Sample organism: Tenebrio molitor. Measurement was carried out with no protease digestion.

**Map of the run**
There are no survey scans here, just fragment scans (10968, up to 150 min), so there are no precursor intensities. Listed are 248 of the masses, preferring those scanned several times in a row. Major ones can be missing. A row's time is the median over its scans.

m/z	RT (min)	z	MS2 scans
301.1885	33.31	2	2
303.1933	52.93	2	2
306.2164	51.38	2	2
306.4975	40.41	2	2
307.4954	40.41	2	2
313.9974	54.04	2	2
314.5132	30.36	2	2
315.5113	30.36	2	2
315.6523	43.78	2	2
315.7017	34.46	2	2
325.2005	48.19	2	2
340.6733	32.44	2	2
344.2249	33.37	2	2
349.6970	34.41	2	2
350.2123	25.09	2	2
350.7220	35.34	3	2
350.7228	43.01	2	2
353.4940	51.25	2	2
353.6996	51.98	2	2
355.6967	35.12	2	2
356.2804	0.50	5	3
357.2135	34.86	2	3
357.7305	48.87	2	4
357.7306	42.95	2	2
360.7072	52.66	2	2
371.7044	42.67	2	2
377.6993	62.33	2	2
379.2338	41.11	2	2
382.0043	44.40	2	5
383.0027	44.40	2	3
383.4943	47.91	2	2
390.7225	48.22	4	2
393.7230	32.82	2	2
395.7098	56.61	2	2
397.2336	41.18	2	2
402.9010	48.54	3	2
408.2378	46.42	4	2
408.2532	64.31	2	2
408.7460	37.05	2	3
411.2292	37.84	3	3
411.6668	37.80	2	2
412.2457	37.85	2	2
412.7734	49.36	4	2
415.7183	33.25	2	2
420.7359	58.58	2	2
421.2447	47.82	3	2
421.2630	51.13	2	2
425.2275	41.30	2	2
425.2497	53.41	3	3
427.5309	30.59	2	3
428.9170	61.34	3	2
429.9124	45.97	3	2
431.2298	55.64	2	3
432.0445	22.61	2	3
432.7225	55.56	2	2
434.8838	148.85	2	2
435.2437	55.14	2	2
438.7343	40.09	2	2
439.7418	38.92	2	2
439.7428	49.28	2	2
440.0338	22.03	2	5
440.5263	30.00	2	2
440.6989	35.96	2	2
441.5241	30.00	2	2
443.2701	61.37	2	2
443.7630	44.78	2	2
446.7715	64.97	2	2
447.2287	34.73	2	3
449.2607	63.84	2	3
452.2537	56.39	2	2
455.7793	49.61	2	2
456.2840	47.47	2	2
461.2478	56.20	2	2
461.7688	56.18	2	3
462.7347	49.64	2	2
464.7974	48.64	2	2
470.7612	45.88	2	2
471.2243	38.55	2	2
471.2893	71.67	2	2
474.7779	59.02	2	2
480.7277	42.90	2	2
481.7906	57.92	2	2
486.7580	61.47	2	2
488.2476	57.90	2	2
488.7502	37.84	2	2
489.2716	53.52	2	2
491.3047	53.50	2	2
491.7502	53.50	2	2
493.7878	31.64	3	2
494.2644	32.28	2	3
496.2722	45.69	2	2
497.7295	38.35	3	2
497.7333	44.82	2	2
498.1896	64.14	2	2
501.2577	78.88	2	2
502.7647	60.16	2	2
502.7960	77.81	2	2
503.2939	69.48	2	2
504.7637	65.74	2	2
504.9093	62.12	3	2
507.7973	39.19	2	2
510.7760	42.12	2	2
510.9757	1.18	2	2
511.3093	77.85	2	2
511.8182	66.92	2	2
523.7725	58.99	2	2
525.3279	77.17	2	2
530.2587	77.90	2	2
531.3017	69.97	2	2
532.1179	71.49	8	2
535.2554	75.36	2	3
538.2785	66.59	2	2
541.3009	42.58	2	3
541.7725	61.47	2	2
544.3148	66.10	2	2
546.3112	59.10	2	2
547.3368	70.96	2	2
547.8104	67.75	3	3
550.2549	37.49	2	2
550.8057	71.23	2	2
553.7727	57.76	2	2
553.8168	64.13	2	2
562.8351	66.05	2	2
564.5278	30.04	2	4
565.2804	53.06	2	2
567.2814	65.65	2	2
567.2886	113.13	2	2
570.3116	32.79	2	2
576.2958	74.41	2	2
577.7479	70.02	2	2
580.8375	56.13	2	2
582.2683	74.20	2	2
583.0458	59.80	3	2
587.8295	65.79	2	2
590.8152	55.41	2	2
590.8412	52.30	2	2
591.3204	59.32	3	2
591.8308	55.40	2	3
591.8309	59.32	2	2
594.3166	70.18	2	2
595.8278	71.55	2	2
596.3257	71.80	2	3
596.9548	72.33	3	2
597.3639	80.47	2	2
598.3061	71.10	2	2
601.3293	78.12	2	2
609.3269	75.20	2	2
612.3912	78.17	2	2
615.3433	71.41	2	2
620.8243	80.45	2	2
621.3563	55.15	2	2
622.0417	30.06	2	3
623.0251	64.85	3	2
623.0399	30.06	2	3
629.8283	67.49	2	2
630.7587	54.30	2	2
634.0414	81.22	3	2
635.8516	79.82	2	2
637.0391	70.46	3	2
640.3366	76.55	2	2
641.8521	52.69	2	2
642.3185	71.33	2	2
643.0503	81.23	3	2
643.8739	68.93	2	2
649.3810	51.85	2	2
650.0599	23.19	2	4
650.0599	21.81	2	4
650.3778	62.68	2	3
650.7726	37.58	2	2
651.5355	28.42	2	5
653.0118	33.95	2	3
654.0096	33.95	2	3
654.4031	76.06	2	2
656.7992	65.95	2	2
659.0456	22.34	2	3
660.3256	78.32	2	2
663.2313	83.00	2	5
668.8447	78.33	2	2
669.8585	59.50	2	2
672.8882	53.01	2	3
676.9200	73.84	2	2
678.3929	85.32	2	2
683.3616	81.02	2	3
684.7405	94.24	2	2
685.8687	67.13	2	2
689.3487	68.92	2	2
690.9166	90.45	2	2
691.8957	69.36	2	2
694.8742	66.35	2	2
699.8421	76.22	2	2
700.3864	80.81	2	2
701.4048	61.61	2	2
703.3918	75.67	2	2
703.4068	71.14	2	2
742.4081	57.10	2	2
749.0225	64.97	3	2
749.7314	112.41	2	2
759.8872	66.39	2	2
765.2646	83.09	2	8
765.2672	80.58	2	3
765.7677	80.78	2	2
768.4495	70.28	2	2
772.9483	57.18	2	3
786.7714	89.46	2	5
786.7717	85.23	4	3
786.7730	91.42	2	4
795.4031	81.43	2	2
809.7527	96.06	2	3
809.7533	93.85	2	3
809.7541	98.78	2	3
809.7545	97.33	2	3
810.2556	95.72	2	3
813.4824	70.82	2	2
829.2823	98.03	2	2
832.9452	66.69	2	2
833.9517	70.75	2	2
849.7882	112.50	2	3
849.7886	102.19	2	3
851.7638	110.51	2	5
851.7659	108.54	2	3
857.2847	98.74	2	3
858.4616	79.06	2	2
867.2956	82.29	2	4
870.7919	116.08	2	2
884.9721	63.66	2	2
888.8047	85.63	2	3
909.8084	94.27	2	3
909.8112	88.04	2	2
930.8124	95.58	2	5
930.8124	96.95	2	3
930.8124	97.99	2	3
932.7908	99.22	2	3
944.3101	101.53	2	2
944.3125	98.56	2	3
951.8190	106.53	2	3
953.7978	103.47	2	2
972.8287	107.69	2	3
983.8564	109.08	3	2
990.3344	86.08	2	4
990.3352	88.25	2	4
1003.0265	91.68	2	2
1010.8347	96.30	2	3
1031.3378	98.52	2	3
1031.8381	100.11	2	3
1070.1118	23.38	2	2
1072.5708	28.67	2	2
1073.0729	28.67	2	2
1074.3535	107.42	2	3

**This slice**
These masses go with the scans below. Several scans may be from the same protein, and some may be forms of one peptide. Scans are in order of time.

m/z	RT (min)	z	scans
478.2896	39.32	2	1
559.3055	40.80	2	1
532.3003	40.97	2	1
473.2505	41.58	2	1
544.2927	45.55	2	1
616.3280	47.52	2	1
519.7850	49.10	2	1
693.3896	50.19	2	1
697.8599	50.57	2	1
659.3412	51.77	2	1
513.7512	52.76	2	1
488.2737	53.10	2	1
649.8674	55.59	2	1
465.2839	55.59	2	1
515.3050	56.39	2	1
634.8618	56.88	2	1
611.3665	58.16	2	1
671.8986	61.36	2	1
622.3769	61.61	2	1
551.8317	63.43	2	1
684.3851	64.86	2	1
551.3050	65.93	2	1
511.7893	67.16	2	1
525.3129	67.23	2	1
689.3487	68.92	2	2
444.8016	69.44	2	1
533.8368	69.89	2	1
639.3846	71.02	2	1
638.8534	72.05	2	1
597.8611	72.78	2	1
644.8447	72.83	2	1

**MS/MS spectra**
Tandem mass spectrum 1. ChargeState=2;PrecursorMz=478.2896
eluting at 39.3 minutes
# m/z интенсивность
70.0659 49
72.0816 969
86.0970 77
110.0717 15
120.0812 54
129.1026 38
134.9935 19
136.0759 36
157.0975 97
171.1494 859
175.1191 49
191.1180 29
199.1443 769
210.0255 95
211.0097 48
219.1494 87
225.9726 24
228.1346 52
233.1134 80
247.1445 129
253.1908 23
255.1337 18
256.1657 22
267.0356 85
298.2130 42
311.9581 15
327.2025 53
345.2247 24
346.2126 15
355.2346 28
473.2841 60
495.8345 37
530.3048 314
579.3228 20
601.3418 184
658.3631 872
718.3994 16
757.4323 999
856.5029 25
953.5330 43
What it could be:
- VVVGAGGAGLR - secure, 99%
Source protein: Succinate dehydrogenase [ubiquinone] flavoprotein subunit, mitochondrial (GEV33_012372, A0A8J6L3J6)
Assignments:
V immonium	72.0816
L/I immonium	86.0970
internal-VG-CO	129.1026
internal-VG	157.0975
a2	171.1494
y1	175.1191
b2	199.1443
internal-VGA	228.1346
internal-VVG	256.1657
b3	298.2130
internal-VVGA	327.2025
y3	345.2247
b4	355.2346
y5	473.2841
y6	530.3048
y7	601.3418
y8	658.3631
y9	757.4323
y10	856.5029

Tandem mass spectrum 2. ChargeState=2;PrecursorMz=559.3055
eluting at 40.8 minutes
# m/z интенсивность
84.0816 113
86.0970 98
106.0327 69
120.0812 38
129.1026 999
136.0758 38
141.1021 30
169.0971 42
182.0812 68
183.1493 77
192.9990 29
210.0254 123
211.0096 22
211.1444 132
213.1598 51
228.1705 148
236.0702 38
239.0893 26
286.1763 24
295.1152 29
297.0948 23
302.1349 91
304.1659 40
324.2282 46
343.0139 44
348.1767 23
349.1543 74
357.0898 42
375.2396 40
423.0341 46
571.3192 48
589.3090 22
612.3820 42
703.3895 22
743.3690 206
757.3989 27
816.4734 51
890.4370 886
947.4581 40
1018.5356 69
What it could be:
- VKFGDRIPAD - secure, 99%
Source protein: Na(+)/K(+)-exchanging ATPase (GEV33_008709, A0A8J6HH08)
Assignments:
K-NH3 immonium	84.0816
L/I immonium	86.0970
F immonium	120.0812
internal-PA-CO	141.1021
internal-PA	169.0971
b2-NH3	211.1444
b2	228.1705
y3	302.1349
b3	375.2396
y5	571.3192
b6	703.3895
y7	743.3690
b7	816.4734
y8	890.4370
y9	1018.5356

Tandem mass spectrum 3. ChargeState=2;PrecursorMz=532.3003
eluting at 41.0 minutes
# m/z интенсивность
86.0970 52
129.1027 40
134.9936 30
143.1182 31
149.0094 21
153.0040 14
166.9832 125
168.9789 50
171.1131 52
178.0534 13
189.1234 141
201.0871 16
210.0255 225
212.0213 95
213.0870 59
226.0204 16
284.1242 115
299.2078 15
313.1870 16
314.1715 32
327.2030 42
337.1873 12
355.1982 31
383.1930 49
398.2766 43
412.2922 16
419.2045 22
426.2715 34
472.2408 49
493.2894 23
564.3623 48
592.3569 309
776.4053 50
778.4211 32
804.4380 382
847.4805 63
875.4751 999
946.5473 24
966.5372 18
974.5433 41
What it could be:
- PPRAAVPDAVA - secure, 99%
Source protein: Na(+)/K(+)-exchanging ATPase (GEV33_008709, A0A8J6HH08)
Assignments:
y2-H2O	171.1131
y2	189.1234
internal-PD	213.0870
internal-PDA	284.1242
internal-AVPD	383.1930
y5	472.2408
b5	493.2894
a6	564.3623
b6	592.3569
b8	804.4380
a9	847.4805
b9	875.4751
a10	946.5473
y10	966.5372
b10	974.5433

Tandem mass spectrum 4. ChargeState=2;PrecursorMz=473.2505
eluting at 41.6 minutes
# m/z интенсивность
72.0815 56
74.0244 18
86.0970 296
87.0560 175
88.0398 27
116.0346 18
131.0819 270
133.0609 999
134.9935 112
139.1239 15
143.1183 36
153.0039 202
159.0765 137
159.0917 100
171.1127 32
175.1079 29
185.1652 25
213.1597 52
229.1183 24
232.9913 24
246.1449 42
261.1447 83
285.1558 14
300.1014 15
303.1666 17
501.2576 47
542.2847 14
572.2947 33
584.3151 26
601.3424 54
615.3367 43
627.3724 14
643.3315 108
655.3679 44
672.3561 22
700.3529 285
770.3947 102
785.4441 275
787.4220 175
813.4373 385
What it could be:
- SAWARQLN - secure, 98%
Source protein: Ribonuclease H2 subunit B (GEV33_006928, A0A8J6HJN8)
Assignments:
L/I immonium	86.0970
N immonium	87.0560
y1-NH3	116.0346
a2	131.0819
y1	133.0609
b2	159.0765
W immonium	159.0917
y2-NH3	229.1183
y2	246.1449
internal-WARQ	542.2847
b5	572.2947
y5-NH3	584.3151
y5	601.3424
a6	672.3561
b6	700.3529
y6-NH3	770.3947
a7	785.4441
y6	787.4220
b7	813.4373

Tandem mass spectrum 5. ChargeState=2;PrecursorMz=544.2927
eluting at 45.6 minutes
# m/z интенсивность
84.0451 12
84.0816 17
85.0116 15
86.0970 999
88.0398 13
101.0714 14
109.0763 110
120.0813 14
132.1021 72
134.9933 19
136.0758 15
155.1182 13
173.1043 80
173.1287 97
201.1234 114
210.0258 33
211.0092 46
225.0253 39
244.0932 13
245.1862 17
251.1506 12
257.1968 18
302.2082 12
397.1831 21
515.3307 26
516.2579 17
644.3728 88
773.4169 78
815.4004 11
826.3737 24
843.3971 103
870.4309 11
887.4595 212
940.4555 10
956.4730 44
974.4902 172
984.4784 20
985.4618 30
What it could be:
- LSNEERNLL - secure, 99%
Source protein: 14-3-3 protein zeta (GEV33_003714, A0A8J6LF42)
Assignments:
E-H2O immonium	84.0451
L/I immonium	86.0970
y1	132.1021
a2	173.1287
b2	201.1234
internal-NE	244.0932
y2	245.1862
y4	515.3307
y5	644.3728
y6	773.4169
a7	815.4004
b7-NH3	826.3737
b7	843.3971
y7-NH3	870.4309
y7	887.4595
b8	956.4730
y8	974.4902

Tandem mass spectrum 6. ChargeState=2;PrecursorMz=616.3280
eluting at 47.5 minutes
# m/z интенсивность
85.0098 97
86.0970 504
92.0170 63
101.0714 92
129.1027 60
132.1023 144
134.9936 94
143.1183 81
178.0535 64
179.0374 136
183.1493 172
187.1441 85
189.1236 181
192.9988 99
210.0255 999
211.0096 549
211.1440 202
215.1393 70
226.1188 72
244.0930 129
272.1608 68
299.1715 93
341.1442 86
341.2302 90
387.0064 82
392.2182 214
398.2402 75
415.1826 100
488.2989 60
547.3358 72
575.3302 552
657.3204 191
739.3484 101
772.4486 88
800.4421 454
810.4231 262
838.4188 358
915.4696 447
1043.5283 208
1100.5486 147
What it could be:
- IARFSPQDQGL - secure, 99%
Source protein: Basement membrane-specific heparan sulfate proteoglycan core protein (GEV33_012193, A0A8J6HA11)
Assignments:
L/I immonium	86.0970
Q immonium	101.0714
y1	132.1023
y2	189.1236
internal-PQ	226.1188
internal-QD	244.0930
y3-H2O	299.1715
internal-PQD	341.1442
b3	341.2302
y4-NH3	415.1826
b4	488.2989
a5	547.3358
b5	575.3302
y6	657.3204
a7	772.4486
b7	800.4421
b8	915.4696
b9	1043.5283
b10	1100.5486

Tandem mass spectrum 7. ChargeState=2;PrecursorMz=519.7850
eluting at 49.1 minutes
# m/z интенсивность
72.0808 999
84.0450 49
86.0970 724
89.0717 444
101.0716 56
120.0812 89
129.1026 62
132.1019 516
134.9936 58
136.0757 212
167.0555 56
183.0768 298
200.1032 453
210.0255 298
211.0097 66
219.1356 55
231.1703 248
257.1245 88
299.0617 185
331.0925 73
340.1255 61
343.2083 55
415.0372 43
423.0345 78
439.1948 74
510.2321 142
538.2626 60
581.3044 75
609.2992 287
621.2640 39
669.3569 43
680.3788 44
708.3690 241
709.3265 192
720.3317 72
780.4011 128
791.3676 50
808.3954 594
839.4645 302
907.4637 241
What it could be:
- AQGISHDVVL - secure, 99%
Source protein: L-lactate dehydrogenase (GEV33_011282, A0A8J6L587)
Assignments:
V immonium	72.0808
Q-NH3 immonium	84.0450
L/I immonium	86.0970
Q immonium	101.0716
y1	132.1019
b2-NH3	183.0768
b2	200.1032
y2	231.1703
b3	257.1245
internal-SHD	340.1255
internal-SHDV	439.1948
y6	669.3569
b7	709.3265
a8	780.4011
b8-NH3	791.3676
b8	808.3954
y8	839.4645
b9	907.4637

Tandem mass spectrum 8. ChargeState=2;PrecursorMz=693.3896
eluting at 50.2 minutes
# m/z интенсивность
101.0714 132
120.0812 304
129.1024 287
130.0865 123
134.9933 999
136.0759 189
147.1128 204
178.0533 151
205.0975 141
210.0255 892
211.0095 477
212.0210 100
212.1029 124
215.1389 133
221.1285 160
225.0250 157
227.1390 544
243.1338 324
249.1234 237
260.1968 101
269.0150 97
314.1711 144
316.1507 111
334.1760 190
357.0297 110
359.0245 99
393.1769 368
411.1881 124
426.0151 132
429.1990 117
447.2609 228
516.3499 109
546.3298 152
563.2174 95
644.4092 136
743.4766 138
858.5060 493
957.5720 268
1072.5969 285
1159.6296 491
What it could be:
- (ac)-ALSDVDVQKQIK - secure, 99%
Source protein: Uncharacterized protein (GEV33_010743, A0A8J6L5V1)
Assignments:
Q immonium	101.0714
y1-H2O	129.1024
y1-NH3	130.0865
y1	147.1128
b2	227.1390
y2	260.1968
b3	314.1711
internal-LSD	316.1507
b4-H2O	411.1881
b4	429.1990
y4	516.3499
y5	644.4092
y6	743.4766
y7	858.5060
y8	957.5720
y9	1072.5969
y10	1159.6296

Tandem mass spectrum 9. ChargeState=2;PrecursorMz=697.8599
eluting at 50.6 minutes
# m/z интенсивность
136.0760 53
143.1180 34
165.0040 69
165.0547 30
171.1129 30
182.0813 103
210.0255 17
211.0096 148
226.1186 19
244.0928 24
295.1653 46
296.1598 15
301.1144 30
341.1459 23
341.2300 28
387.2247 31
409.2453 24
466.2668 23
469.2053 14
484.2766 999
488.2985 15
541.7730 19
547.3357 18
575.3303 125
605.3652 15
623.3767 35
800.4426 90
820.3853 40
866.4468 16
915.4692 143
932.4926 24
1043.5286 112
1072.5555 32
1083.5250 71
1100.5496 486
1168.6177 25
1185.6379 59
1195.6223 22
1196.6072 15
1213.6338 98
Against scan 6, the neutral mass is about 163.06 Da heavier. Recurring here: scan 6's b3, b4, b5, b7, b8, b9 and b10. Shifted by that mass: scan 6's y1 to 295.1653 (y2 here), y6 to 820.3853 (y7 here).
What it could be:
- IARFSPQDQGLY - secure, 99%
Source protein: Basement membrane-specific heparan sulfate proteoglycan core protein (GEV33_012193, A0A8J6HA11)
Assignments:
Y immonium	136.0760
internal-GL-CO	143.1180
internal-GL	171.1129
y1	182.0813
internal-PQ	226.1186
internal-QD	244.0928
y2	295.1653
internal-DQG	301.1144
internal-PQD	341.1459
b3	341.2300
internal-PQDQ	469.2053
b4	488.2985
b10-H2O^2	541.7730
a5	547.3357
b5	575.3303
b7	800.4426
y7	820.3853
b8	915.4692
b9	1043.5286
a10	1072.5555
b10-NH3	1083.5250
b10	1100.5496
a11	1185.6379
b11-H2O	1195.6223
b11-NH3	1196.6072
b11	1213.6338

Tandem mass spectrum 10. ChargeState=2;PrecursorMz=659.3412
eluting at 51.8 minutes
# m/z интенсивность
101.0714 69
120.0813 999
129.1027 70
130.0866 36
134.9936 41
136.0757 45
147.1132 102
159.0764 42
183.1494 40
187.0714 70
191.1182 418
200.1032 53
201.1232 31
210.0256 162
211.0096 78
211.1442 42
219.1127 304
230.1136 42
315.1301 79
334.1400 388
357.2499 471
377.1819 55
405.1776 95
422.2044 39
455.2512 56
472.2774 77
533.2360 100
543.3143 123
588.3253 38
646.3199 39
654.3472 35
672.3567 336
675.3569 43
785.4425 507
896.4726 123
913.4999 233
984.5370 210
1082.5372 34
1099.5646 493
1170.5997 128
What it could be:
- FADAQIEADPLK - secure, 99%
Source protein: Uncharacterized protein (GEV33_012332, A0A8J6L883)
Assignments:
Q immonium	101.0714
F immonium	120.0813
y1-H2O	129.1027
y1-NH3	130.0866
y1	147.1132
internal-AD-CO	159.0764
internal-PL-CO	183.1494
internal-AD	187.0714
a2	191.1182
internal-AQ	200.1032
internal-PL	211.1442
b2	219.1127
internal-DAQ	315.1301
b3	334.1400
y3	357.2499
a4	377.1819
b4	405.1776
y4-NH3	455.2512
y4	472.2774
b5	533.2360
y5	543.3143
b6	646.3199
y6-H2O	654.3472
y6	672.3567
y7	785.4425
y8-NH3	896.4726
y8	913.4999
y9	984.5370
y10-NH3	1082.5372
y10	1099.5646
y11	1170.5997

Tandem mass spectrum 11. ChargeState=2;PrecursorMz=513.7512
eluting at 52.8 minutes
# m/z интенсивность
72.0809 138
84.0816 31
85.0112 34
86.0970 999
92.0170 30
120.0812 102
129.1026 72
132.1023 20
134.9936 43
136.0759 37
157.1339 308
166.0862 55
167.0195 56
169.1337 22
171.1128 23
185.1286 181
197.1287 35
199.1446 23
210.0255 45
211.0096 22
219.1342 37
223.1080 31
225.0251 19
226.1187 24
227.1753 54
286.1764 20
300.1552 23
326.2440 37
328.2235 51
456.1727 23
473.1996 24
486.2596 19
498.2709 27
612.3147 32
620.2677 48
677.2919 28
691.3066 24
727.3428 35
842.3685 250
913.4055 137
What it could be:
- LADDNKFGF - secure, 99%
Source protein: Eukaryotic peptide chain release factor subunit 1 (GEV33_012443, A0A8J6LF34)
Assignments:
K-NH3 immonium	84.0816
L/I immonium	86.0970
F immonium	120.0812
a2	157.1339
y1	166.0862
b2	185.1286
y2	223.1080
b3	300.1552
internal-DDNK	473.1996
y4	498.2709
y5	612.3147
y6	727.3428
y7	842.3685
y8	913.4055

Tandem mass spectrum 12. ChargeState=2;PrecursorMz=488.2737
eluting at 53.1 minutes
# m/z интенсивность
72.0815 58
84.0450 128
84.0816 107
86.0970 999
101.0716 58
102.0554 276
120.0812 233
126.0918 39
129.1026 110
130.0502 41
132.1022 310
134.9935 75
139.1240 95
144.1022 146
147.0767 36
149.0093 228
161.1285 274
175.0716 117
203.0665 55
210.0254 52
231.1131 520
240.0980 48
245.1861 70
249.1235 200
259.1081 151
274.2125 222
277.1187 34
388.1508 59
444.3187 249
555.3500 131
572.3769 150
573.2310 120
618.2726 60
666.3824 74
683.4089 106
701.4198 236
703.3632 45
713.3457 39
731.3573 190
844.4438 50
What it could be:
- DSSLQSLIL - uncertain, 45%
- DSETKGIIL - outside chance, 30%
Another sequence also explains some of the peaks.
Assignments, taking the likeliest candidate:
Q-NH3 immonium	84.0450
L/I immonium	86.0970
Q immonium	101.0716
y1	132.1022
a2	175.0716
b2	203.0665
y2	245.1861
y5-H2O	555.3500
b6	618.2726
a7	703.3632
b7-H2O	713.3457
b7	731.3573
b8	844.4438

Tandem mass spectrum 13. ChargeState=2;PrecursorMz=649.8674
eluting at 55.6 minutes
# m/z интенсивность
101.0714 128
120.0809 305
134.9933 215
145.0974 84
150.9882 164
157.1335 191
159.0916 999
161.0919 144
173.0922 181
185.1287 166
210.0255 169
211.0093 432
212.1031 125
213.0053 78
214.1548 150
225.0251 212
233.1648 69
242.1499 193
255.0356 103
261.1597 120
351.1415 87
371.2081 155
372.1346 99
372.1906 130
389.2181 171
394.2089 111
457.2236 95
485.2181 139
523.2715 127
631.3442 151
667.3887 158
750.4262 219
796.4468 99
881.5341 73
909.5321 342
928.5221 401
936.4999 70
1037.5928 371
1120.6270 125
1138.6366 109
What it could be:
- ALWPRTAIQTAA - secure, 99%
Source protein: GPI inositol-deacylase (GEV33_009789, A0A8J6HG45)
Assignments:
Q immonium	101.0714
internal-TA-CO	145.0974
a2	157.1335
W immonium	159.0916
y2	161.0919
internal-TA	173.0922
b2	185.1287
internal-IQ-CO	214.1548
internal-IQ	242.1499
b3	371.2081
y4-H2O	372.1906
internal-PRTAIQ	667.3887
b7	796.4468
a8	881.5341
b8	909.5321
y9	928.5221
b9	1037.5928
b10-H2O	1120.6270
b10	1138.6366

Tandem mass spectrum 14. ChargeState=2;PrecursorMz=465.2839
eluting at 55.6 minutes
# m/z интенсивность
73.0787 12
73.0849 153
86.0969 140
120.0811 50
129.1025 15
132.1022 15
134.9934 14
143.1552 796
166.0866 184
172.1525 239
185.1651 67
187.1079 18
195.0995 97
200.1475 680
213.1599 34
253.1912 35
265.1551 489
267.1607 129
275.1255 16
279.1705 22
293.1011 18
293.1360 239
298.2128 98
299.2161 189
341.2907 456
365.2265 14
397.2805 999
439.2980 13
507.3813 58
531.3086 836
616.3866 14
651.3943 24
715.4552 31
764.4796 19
What it could be:
- IVRPQGLF - probable, 90%
Source protein: Connectin (GEV33_010857, A0A8J6HBU7)
Assignments:
L/I immonium	86.0969
F immonium	120.0811
y1	166.0866
a2	185.1651
b2	213.1599
y2	279.1705
b6	651.3943
b7	764.4796

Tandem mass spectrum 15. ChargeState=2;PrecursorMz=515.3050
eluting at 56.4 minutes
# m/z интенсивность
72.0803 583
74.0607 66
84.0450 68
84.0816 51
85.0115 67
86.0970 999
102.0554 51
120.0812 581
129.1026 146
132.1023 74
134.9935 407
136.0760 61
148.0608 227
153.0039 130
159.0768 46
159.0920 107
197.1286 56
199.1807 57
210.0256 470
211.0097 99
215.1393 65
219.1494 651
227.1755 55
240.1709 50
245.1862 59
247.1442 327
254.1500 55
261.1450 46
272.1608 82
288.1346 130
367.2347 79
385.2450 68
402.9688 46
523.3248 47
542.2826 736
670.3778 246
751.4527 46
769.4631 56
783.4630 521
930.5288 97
What it could be:
- VFIKPPSLE - secure, 99%
Source protein: guanylate kinase (GEV33_003522, A0A8J6HPQ5)
Assignments:
V immonium	72.0803
E-H2O immonium	84.0450
K-NH3 immonium	84.0816
L/I immonium	86.0970
E immonium	102.0554
F immonium	120.0812
y1	148.0608
a2	219.1494
b2	247.1442
y2	261.1450
y5	542.2826
y6	670.3778
b7-H2O	751.4527
b7	769.4631
y7	783.4630
y8	930.5288

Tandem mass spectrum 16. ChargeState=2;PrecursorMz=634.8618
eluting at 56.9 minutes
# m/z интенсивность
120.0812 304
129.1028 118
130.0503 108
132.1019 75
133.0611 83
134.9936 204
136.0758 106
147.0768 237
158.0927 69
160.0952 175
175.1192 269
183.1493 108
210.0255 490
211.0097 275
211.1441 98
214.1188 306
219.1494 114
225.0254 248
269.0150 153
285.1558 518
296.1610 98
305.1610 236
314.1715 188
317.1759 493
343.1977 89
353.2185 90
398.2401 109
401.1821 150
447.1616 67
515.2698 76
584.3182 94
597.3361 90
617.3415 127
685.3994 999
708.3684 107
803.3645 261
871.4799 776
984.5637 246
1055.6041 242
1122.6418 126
What it could be:
- VNALWPRTAIQ - secure, 98%
Source protein: GPI inositol-deacylase (GEV33_009789, A0A8J6HG45)
Assignments:
y1-NH3	130.0503
y1	147.0768
b2	214.1188
b3	285.1558
y3-NH3	314.1715
b4	398.2401
b5	584.3182
y6	685.3994
y7	871.4799
y8	984.5637
y9	1055.6041
b10	1122.6418

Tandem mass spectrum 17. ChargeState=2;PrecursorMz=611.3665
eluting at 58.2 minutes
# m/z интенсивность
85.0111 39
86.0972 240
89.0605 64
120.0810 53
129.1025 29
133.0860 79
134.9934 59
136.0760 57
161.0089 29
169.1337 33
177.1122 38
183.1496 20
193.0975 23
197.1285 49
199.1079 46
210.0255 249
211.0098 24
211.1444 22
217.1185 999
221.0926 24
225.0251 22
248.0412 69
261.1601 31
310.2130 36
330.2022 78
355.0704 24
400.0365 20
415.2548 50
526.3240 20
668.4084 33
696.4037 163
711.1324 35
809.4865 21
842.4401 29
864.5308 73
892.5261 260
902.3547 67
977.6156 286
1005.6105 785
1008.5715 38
What it could be:
- VTREPIPVLPT - probable, 90%
Source protein: Succinate dehydrogenase [ubiquinone] flavoprotein subunit, mitochondrial (GEV33_012372, A0A8J6L3J6)
Assignments:
L/I immonium	86.0972
internal-PV-CO	169.1337
internal-PI-CO	183.1496
internal-PV	197.1285
y2-H2O	199.1079
internal-PI	211.1444
y2	217.1185
internal-IPV	310.2130
y3	330.2022
y5	526.3240
a6	668.4084
b6	696.4037
a8	864.5308
b8	892.5261
a9	977.6156
b9	1005.6105

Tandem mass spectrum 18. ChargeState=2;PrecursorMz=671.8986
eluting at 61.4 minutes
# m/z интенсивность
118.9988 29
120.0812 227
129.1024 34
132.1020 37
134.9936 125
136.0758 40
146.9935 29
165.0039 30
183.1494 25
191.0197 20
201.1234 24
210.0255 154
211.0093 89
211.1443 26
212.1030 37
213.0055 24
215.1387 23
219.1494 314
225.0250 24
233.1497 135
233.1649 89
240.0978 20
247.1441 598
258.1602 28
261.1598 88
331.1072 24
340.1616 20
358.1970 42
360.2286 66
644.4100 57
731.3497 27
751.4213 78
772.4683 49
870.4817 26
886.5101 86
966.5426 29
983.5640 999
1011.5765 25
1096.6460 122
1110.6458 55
What it could be:
- VFLPNQGRVVTL - secure, 99%
Source protein: Lethal giant larvae homologue 2 domain-containing protein (GEV33_008502, A0A8J6HH38)
Assignments:
F immonium	120.0812
y1	132.1020
internal-LP-CO	183.1494
internal-VT	201.1234
internal-LP	211.1443
internal-PN	212.1030
y2-H2O	215.1387
a2	219.1494
y2	233.1497
internal-FL-CO	233.1649
b2	247.1441
internal-FL	261.1598
internal-PNQ	340.1616
b3	360.2286
y6	644.4100
y7	772.4683
y8	886.5101
y9-NH3	966.5426
y9	983.5640
b9	1011.5765
y10	1096.6460
b10	1110.6458

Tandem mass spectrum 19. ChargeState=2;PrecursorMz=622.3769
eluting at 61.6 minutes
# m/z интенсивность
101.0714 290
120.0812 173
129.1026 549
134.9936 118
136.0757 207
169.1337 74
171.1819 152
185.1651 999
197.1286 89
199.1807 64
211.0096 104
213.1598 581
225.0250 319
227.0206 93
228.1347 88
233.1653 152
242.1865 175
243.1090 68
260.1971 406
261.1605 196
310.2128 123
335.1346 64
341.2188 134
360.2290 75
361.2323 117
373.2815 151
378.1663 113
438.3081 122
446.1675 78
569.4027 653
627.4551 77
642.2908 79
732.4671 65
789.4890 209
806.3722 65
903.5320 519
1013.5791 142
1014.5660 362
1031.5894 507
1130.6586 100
What it could be:
- IVQNGYPVLKL - secure, 99%
Source protein: Laminin G domain-containing protein (GEV33_008051, A0A8J6HHD1)
Assignments:
Q immonium	101.0714
Y immonium	136.0757
internal-PV-CO	169.1337
a2	185.1651
internal-PV	197.1286
b2	213.1598
internal-VQ	228.1347
y2-H2O	242.1865
internal-QN	243.1090
y2	260.1971
internal-PVL	310.2128
internal-NGY	335.1346
b3	341.2188
y3	373.2815
internal-PVLK	438.3081
y5	569.4027
y6	732.4671
y7	789.4890
y8	903.5320
y9-NH3	1014.5660
y9	1031.5894
y10	1130.6586

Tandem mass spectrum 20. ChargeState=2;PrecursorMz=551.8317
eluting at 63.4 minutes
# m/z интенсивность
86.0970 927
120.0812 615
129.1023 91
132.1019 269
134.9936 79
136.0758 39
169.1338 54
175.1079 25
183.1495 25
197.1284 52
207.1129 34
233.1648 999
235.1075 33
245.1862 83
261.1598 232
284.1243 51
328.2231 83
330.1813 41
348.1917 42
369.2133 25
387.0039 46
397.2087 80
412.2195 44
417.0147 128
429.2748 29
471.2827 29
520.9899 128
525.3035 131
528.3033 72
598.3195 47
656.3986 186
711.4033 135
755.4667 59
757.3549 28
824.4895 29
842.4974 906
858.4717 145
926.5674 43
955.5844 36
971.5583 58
What it could be:
- FISVKGPELL - secure, 99%
Source protein: vesicle-fusing ATPase (GEV33_014210, A0A8J6L4Z2)
Assignments:
L/I immonium	86.0970
F immonium	120.0812
y1	132.1019
a2	233.1648
y2	245.1862
b2	261.1598
internal-GPE	284.1243
b3-H2O	330.1813
b3	348.1917
internal-GPEL	397.2087
internal-KGPE	412.2195
y4	471.2827
y5	528.3033
y6	656.3986
y7	755.4667
y8-H2O	824.4895
y8	842.4974
b8	858.4717
y9	955.5844
b9	971.5583

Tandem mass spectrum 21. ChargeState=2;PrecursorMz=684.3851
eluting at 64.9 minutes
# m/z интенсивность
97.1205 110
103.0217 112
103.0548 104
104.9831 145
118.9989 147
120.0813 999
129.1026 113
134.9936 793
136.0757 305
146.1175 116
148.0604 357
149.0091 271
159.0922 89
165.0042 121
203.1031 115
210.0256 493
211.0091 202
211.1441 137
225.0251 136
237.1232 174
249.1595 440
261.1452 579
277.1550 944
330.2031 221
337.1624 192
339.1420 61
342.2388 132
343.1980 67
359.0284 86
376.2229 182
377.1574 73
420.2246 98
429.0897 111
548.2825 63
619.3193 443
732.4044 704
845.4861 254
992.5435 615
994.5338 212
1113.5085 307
What it could be:
- IYVPPPGAGAAILE - probable, 90%
Source protein: Succinate--CoA ligase [ADP/GDP-forming] subunit alpha, mitochondrial (GEV33_005691, A0A8J6LDS1)
Assignments:
Y immonium	136.0757
y1	148.0604
a2	249.1595
y2	261.1452
b2	277.1550
b3	376.2229
internal-PPPGA	420.2246
y11	992.5435
b11	994.5338

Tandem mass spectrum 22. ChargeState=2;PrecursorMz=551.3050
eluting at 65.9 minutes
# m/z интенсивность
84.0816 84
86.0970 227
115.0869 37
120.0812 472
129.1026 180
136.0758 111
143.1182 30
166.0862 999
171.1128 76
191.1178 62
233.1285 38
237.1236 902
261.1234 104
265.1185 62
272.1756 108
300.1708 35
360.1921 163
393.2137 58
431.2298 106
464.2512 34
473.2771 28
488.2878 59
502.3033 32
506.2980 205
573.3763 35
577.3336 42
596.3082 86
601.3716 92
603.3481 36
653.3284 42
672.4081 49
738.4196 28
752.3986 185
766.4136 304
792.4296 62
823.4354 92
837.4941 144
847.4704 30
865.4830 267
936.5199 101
What it could be:
- TYKIPYVAF - secure, 99%
Source protein: 3-hydroxyisobutyryl-CoA hydrolase, mitochondrial (GEV33_007785, A0A8J6LAP1)
Assignments:
K-NH3 immonium	84.0816
L/I immonium	86.0970
F immonium	120.0812
Y immonium	136.0758
internal-VA-CO	143.1182
y1	166.0862
internal-VA	171.1128
internal-PY-CO	233.1285
y2	237.1236
internal-PY	261.1234
b2	265.1185
internal-PYV	360.1921
b3	393.2137
internal-PYVA	431.2298
internal-IPYV	473.2771
b4-H2O	488.2878
internal-YKIP	502.3033
b4	506.2980
y5	596.3082
b5	603.3481
a6	738.4196
b6	766.4136
y7	837.4941
b7-H2O	847.4704
b7	865.4830
b8	936.5199

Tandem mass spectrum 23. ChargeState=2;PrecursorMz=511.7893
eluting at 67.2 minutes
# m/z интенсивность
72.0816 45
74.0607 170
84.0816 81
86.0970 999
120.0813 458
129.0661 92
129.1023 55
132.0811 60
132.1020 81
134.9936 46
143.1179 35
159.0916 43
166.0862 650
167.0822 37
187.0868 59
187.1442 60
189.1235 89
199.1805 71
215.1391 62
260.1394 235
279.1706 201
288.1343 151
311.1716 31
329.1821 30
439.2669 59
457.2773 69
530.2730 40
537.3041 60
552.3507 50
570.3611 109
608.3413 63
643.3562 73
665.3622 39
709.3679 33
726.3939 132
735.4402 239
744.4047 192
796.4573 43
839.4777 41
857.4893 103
What it could be:
- TWKNLTLF - secure, 99%
Source protein: Uncharacterized protein (GEV33_011196, A0A8J6HBY8)
Assignments:
a1	74.0607
K-NH3 immonium	84.0816
L/I immonium	86.0970
F immonium	120.0813
W immonium	159.0916
y1	166.0862
internal-LT-CO	187.1442
internal-LT	215.1391
a2	260.1394
y2	279.1706
b2	288.1343
internal-NLT-H2O	311.1716
internal-NLT	329.1821
internal-KNLT	457.2773
b4	530.2730
b5	643.3562
b6-H2O	726.3939
y6	735.4402
b6	744.4047
b7-H2O	839.4777
b7	857.4893

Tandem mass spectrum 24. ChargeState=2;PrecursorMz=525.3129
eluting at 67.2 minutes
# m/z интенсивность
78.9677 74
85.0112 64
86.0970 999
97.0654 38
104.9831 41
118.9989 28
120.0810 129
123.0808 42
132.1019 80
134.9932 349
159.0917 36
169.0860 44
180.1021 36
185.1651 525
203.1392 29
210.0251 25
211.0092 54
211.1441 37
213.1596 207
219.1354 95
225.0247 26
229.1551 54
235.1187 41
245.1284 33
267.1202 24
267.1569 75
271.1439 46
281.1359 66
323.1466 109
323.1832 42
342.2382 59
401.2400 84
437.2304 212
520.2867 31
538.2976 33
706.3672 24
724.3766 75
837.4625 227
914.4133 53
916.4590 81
What it could be:
- LVLWHPTAL - secure, 98%
Source protein: Coronin (GEV33_008154, A0A8J6HI18)
Assignments:
L/I immonium	86.0970
y1	132.1019
W immonium	159.0917
a2	185.1651
y2	203.1392
b2	213.1596
internal-HP	235.1187
y4	401.2400
internal-LWH	437.2304
y5-H2O	520.2867
y5	538.2976
y6-H2O	706.3672
y6	724.3766
y7	837.4625

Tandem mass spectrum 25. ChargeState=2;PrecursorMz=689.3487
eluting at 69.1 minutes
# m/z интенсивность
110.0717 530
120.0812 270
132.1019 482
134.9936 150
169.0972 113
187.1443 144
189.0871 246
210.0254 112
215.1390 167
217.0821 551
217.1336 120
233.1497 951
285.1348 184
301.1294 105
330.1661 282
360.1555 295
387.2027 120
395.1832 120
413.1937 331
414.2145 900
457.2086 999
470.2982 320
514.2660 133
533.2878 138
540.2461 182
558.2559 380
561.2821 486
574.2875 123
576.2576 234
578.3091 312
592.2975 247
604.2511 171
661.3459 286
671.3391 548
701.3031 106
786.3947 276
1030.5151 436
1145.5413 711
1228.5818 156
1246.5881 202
What it could be:
- IYHFQPPFDTL - secure, 98%
Source protein: Basement membrane-specific heparan sulfate proteoglycan core protein (GEV33_012193, A0A8J6HA11)
Assignments:
H immonium	110.0717
F immonium	120.0812
y1	132.1019
internal-DT-CO	189.0871
y2-H2O	215.1390
internal-DT	217.0821
y2	233.1497
internal-HF	285.1348
internal-YH	301.1294
y3-H2O	330.1661
internal-PFD	360.1555
internal-HFQ	413.1937
b3	414.2145
internal-PPFD	457.2086
a4	533.2878
internal-PPFDT	558.2559
b4	561.2821
y5-H2O	574.2875
internal-YHFQ	576.2576
y5	592.2975
b6	786.3947
b8	1030.5151
b9	1145.5413
b10-H2O	1228.5818
b10	1246.5881

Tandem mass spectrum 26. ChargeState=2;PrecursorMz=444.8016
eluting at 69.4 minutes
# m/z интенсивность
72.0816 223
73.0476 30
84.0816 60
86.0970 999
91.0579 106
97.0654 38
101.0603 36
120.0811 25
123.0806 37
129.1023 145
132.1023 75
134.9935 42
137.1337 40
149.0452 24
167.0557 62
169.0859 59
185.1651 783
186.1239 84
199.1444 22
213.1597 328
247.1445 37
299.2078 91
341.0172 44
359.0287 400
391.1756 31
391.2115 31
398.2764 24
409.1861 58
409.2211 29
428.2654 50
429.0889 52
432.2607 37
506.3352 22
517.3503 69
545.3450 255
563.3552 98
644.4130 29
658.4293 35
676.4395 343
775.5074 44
What it could be:
- IVLGKFVL - secure, 99%
Source protein: MSP domain-containing protein (GEV33_013482, A0A8J6H8Q0)
Assignments:
V immonium	72.0816
K-NH3 immonium	84.0816
L/I immonium	86.0970
F immonium	120.0811
y1	132.1023
a2	185.1651
internal-GK	186.1239
b2	213.1597
internal-FV	247.1445
internal-LGK	299.2078
internal-VLGK	398.2764
internal-GKFV	432.2607
y4	506.3352
y5	563.3552
b6	658.4293
y6	676.4395
y7	775.5074

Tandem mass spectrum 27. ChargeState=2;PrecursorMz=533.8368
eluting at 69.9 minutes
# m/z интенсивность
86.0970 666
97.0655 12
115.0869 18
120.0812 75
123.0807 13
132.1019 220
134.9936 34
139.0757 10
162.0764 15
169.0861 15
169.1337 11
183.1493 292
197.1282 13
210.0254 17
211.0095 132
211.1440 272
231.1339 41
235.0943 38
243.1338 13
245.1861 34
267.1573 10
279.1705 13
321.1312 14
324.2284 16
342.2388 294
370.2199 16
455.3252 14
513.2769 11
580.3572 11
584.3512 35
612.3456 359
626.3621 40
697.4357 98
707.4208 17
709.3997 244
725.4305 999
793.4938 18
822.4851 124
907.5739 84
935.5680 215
What it could be:
- VNRLEIPIL - secure, 99%
Source protein: Basement membrane-specific heparan sulfate proteoglycan core protein (GEV33_012193, A0A8J6HA11)
Assignments:
L/I immonium	86.0970
y1	132.1019
internal-IP-CO	183.1493
internal-IP	211.1440
internal-LE	243.1338
y2	245.1861
y3-H2O	324.2284
y3	342.2388
b3	370.2199
y4	455.3252
internal-NRLE	513.2769
a5	584.3512
b5	612.3456
a6	697.4357
b6-H2O	707.4208
b6	725.4305
b7	822.4851
a8	907.5739
b8	935.5680

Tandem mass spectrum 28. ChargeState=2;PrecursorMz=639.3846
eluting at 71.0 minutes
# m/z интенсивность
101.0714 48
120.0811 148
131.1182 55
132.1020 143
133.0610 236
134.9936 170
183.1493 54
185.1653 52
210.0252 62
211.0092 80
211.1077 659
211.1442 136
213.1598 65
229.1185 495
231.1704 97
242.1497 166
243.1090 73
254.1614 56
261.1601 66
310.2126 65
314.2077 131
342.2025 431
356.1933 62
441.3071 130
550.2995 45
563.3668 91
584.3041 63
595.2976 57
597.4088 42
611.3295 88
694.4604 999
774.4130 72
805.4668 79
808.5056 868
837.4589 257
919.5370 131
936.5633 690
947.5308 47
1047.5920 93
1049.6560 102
What it could be:
- (ac)-SVLQNPRPLVL - secure, 99%
Source protein: guanylate kinase (GEV33_003522, A0A8J6HPQ5)
Assignments:
Q immonium	101.0714
y1	132.1020
internal-PL-CO	183.1493
b2-H2O	211.1077
internal-PL	211.1442
y2-H2O	213.1598
b2	229.1185
y2	231.1704
internal-LQ	242.1497
internal-QN	243.1090
internal-PR	254.1614
internal-PLV	310.2126
a3	314.2077
b3	342.2025
internal-LQN	356.1933
y4	441.3071
internal-PRPLV	563.3668
b5	584.3041
y5	597.4088
y6	694.4604
y7	808.5056
b7	837.4589
y8-NH3	919.5370
y8	936.5633
b9	1047.5920
y9	1049.6560

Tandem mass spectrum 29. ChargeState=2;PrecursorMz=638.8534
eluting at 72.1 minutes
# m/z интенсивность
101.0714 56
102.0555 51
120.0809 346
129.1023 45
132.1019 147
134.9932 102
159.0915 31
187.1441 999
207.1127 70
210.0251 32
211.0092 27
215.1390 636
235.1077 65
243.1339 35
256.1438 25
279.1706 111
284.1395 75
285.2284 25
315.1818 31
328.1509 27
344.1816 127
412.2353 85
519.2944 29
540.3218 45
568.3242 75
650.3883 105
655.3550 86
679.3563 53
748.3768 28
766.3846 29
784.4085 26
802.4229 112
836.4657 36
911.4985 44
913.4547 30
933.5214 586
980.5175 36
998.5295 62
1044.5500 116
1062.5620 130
What it could be:
- TLEPWKGVSFL - secure, 99%
Source protein: Alpha-mannosidase (GEV33_008853, A0A8J6L9T2)
Assignments:
E immonium	102.0555
F immonium	120.0809
y1	132.1019
W immonium	159.0915
a2	187.1441
internal-SF-CO	207.1127
b2	215.1390
internal-SF	235.1077
internal-LE	243.1339
internal-PW-CO	256.1438
y2	279.1706
internal-PW	284.1395
internal-WK	315.1818
b3	344.1816
internal-PWK	412.2353
internal-PWKGV	568.3242
y6	650.3883
internal-PWKGVS	655.3550
y7	836.4657
b8	911.4985
y8	933.5214
b9-H2O	980.5175
b9	998.5295
y9-H2O	1044.5500
y9	1062.5620

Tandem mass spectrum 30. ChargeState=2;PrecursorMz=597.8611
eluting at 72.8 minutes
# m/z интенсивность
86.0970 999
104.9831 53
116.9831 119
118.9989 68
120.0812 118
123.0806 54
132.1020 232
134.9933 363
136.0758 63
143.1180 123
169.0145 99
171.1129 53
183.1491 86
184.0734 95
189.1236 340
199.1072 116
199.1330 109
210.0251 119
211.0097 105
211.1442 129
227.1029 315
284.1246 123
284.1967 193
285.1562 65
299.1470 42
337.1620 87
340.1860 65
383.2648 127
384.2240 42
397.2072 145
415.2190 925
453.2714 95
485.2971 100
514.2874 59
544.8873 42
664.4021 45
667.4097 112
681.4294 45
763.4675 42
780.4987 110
What it could be:
- IGIIVANVPEGL - secure, 98%
Source protein: Na(+)/K(+)-exchanging ATPase (GEV33_008709, A0A8J6HH08)
Assignments:
L/I immonium	86.0970
y1	132.1020
a2	143.1180
b2	171.1129
y2	189.1236
internal-PE-CO	199.1072
internal-PE	227.1029
internal-PEG	284.1246
b3	284.1967
internal-VAN	285.1562
internal-GIIV	383.2648
internal-VANV	384.2240
y4-H2O	397.2072
y4	415.2190
y5	514.2874
b7-NH3	664.4021
b7	681.4294
b8-NH3	763.4675
b8	780.4987

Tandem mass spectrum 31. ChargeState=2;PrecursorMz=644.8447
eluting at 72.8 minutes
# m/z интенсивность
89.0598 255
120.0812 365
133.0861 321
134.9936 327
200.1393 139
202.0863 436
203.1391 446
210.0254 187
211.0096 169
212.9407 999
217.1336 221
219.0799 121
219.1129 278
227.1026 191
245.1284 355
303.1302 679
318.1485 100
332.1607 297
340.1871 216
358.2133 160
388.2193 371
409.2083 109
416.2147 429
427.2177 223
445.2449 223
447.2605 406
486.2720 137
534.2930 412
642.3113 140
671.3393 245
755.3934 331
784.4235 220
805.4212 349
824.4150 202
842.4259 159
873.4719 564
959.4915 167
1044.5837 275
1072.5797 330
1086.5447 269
What it could be:
- TSNIPEISPFLA - secure, 99%
Source protein: Na(+)/K(+)-exchanging ATPase (GEV33_008709, A0A8J6HH08)
Assignments:
F immonium	120.0812
y2	203.1391
b3	303.1302
internal-SPF	332.1607
internal-IPE	340.1871
internal-PFL	358.2133
a4	388.2193
b4	416.2147
internal-PEIS	427.2177
internal-ISPF	445.2449
y4	447.2605
y5	534.2930
b6	642.3113
internal-PEISPF	671.3393
b7	755.3934
b8-H2O	824.4150
b8	842.4259
y8	873.4719
b10	1086.5447

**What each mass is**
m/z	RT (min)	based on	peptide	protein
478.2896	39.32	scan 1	VVVGAGGAGLR	Succinate dehydrogenase [ubiquinone] flavoprotein subunit, mitochondrial (A0A8J6L3J6)
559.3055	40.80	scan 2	VKFGDRIPAD	Na(+)/K(+)-exchanging ATPase (A0A8J6HH08)
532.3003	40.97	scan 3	PPRAAVPDAVA	Na(+)/K(+)-exchanging ATPase (A0A8J6HH08)
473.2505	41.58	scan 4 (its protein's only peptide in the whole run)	SAWARQLN	Ribonuclease H2 subunit B (A0A8J6HJN8) (rests on one peptide)
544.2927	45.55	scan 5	LSNEERNLL	14-3-3 protein zeta (A0A8J6LF42)
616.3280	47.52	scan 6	IARFSPQDQGL	Basement membrane-specific heparan sulfate proteoglycan core protein (A0A8J6HA11)
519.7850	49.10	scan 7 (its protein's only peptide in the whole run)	AQGISHDVVL	L-lactate dehydrogenase (A0A8J6L587) (rests on one peptide)
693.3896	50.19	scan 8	(ac)-ALSDVDVQKQIK	Uncharacterized protein (A0A8J6L5V1)
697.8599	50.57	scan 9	IARFSPQDQGLY	Basement membrane-specific heparan sulfate proteoglycan core protein (A0A8J6HA11)
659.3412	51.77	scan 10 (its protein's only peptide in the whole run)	FADAQIEADPLK	Uncharacterized protein (A0A8J6L883) (rests on one peptide)
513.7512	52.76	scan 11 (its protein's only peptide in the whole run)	LADDNKFGF	Eukaryotic peptide chain release factor subunit 1 (A0A8J6LF34) (rests on one peptide)
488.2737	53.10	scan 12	DSSLQSLIL (only a guess)	-
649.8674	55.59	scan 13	ALWPRTAIQTAA	GPI inositol-deacylase (A0A8J6HG45)
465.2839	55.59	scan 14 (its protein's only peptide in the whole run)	IVRPQGLF	Connectin (A0A8J6HBU7) (rests on one peptide)
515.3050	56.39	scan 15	VFIKPPSLE	guanylate kinase (A0A8J6HPQ5)
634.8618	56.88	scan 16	VNALWPRTAIQ	GPI inositol-deacylase (A0A8J6HG45)
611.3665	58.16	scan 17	VTREPIPVLPT	Succinate dehydrogenase [ubiquinone] flavoprotein subunit, mitochondrial (A0A8J6L3J6)
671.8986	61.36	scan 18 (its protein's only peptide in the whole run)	VFLPNQGRVVTL	Lethal giant larvae homologue 2 domain-containing protein (A0A8J6HH38) (rests on one peptide)
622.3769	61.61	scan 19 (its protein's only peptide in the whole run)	IVQNGYPVLKL	Laminin G domain-containing protein (A0A8J6HHD1) (rests on one peptide)
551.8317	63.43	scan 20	FISVKGPELL	vesicle-fusing ATPase (A0A8J6L4Z2)
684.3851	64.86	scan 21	IYVPPPGAGAAILE	Succinate--CoA ligase [ADP/GDP-forming] subunit alpha, mitochondrial (A0A8J6LDS1)
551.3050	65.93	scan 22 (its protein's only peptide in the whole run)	TYKIPYVAF	3-hydroxyisobutyryl-CoA hydrolase, mitochondrial (A0A8J6LAP1) (rests on one peptide)
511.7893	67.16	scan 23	TWKNLTLF	Uncharacterized protein (A0A8J6HBY8)
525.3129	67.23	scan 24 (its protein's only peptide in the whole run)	LVLWHPTAL	Coronin (A0A8J6HI18) (rests on one peptide)
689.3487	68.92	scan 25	IYHFQPPFDTL	Basement membrane-specific heparan sulfate proteoglycan core protein (A0A8J6HA11)
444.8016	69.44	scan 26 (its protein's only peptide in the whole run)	IVLGKFVL	MSP domain-containing protein (A0A8J6H8Q0) (rests on one peptide)
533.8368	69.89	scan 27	VNRLEIPIL	Basement membrane-specific heparan sulfate proteoglycan core protein (A0A8J6HA11)
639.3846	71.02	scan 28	(ac)-SVLQNPRPLVL	guanylate kinase (A0A8J6HPQ5)
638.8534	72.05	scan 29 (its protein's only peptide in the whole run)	TLEPWKGVSFL	Alpha-mannosidase (A0A8J6L9T2) (rests on one peptide)
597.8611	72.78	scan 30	IGIIVANVPEGL	Na(+)/K(+)-exchanging ATPase (A0A8J6HH08)
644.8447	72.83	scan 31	TSNIPEISPFLA	Na(+)/K(+)-exchanging ATPase (A0A8J6HH08)

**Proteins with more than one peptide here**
- Scans 1 and 17: 2 peptides of Succinate dehydrogenase [ubiquinone] flavoprotein subunit, mitochondrial (GEV33_012372, A0A8J6L3J6). These scans cover residues 747-757 and 1059-1069 of its 1328 residues.
- Scans 2, 3, 30 and 31: 4 peptides of Na(+)/K(+)-exchanging ATPase (GEV33_008709, A0A8J6HH08). These scans cover residues 2602-2611, 2734-2745, 3003-3013 and 3190-3201 of its 3242 residues.
- Scans 6, 9, 25 and 27: 4 peptides of Basement membrane-specific heparan sulfate proteoglycan core protein (GEV33_012193, A0A8J6HA11). These scans cover residues 960-970, 2333-2341 and 2494-2505 of its 4231 residues.
- Scans 13 and 16: 2 peptides of GPI inositol-deacylase (GEV33_009789, A0A8J6HG45). These scans cover residues 456-469 of its 2682 residues.
- Scans 15 and 28: 2 peptides of guanylate kinase (GEV33_003522, A0A8J6HPQ5). These scans cover residues 2-12 and 123-131 of its 196 residues.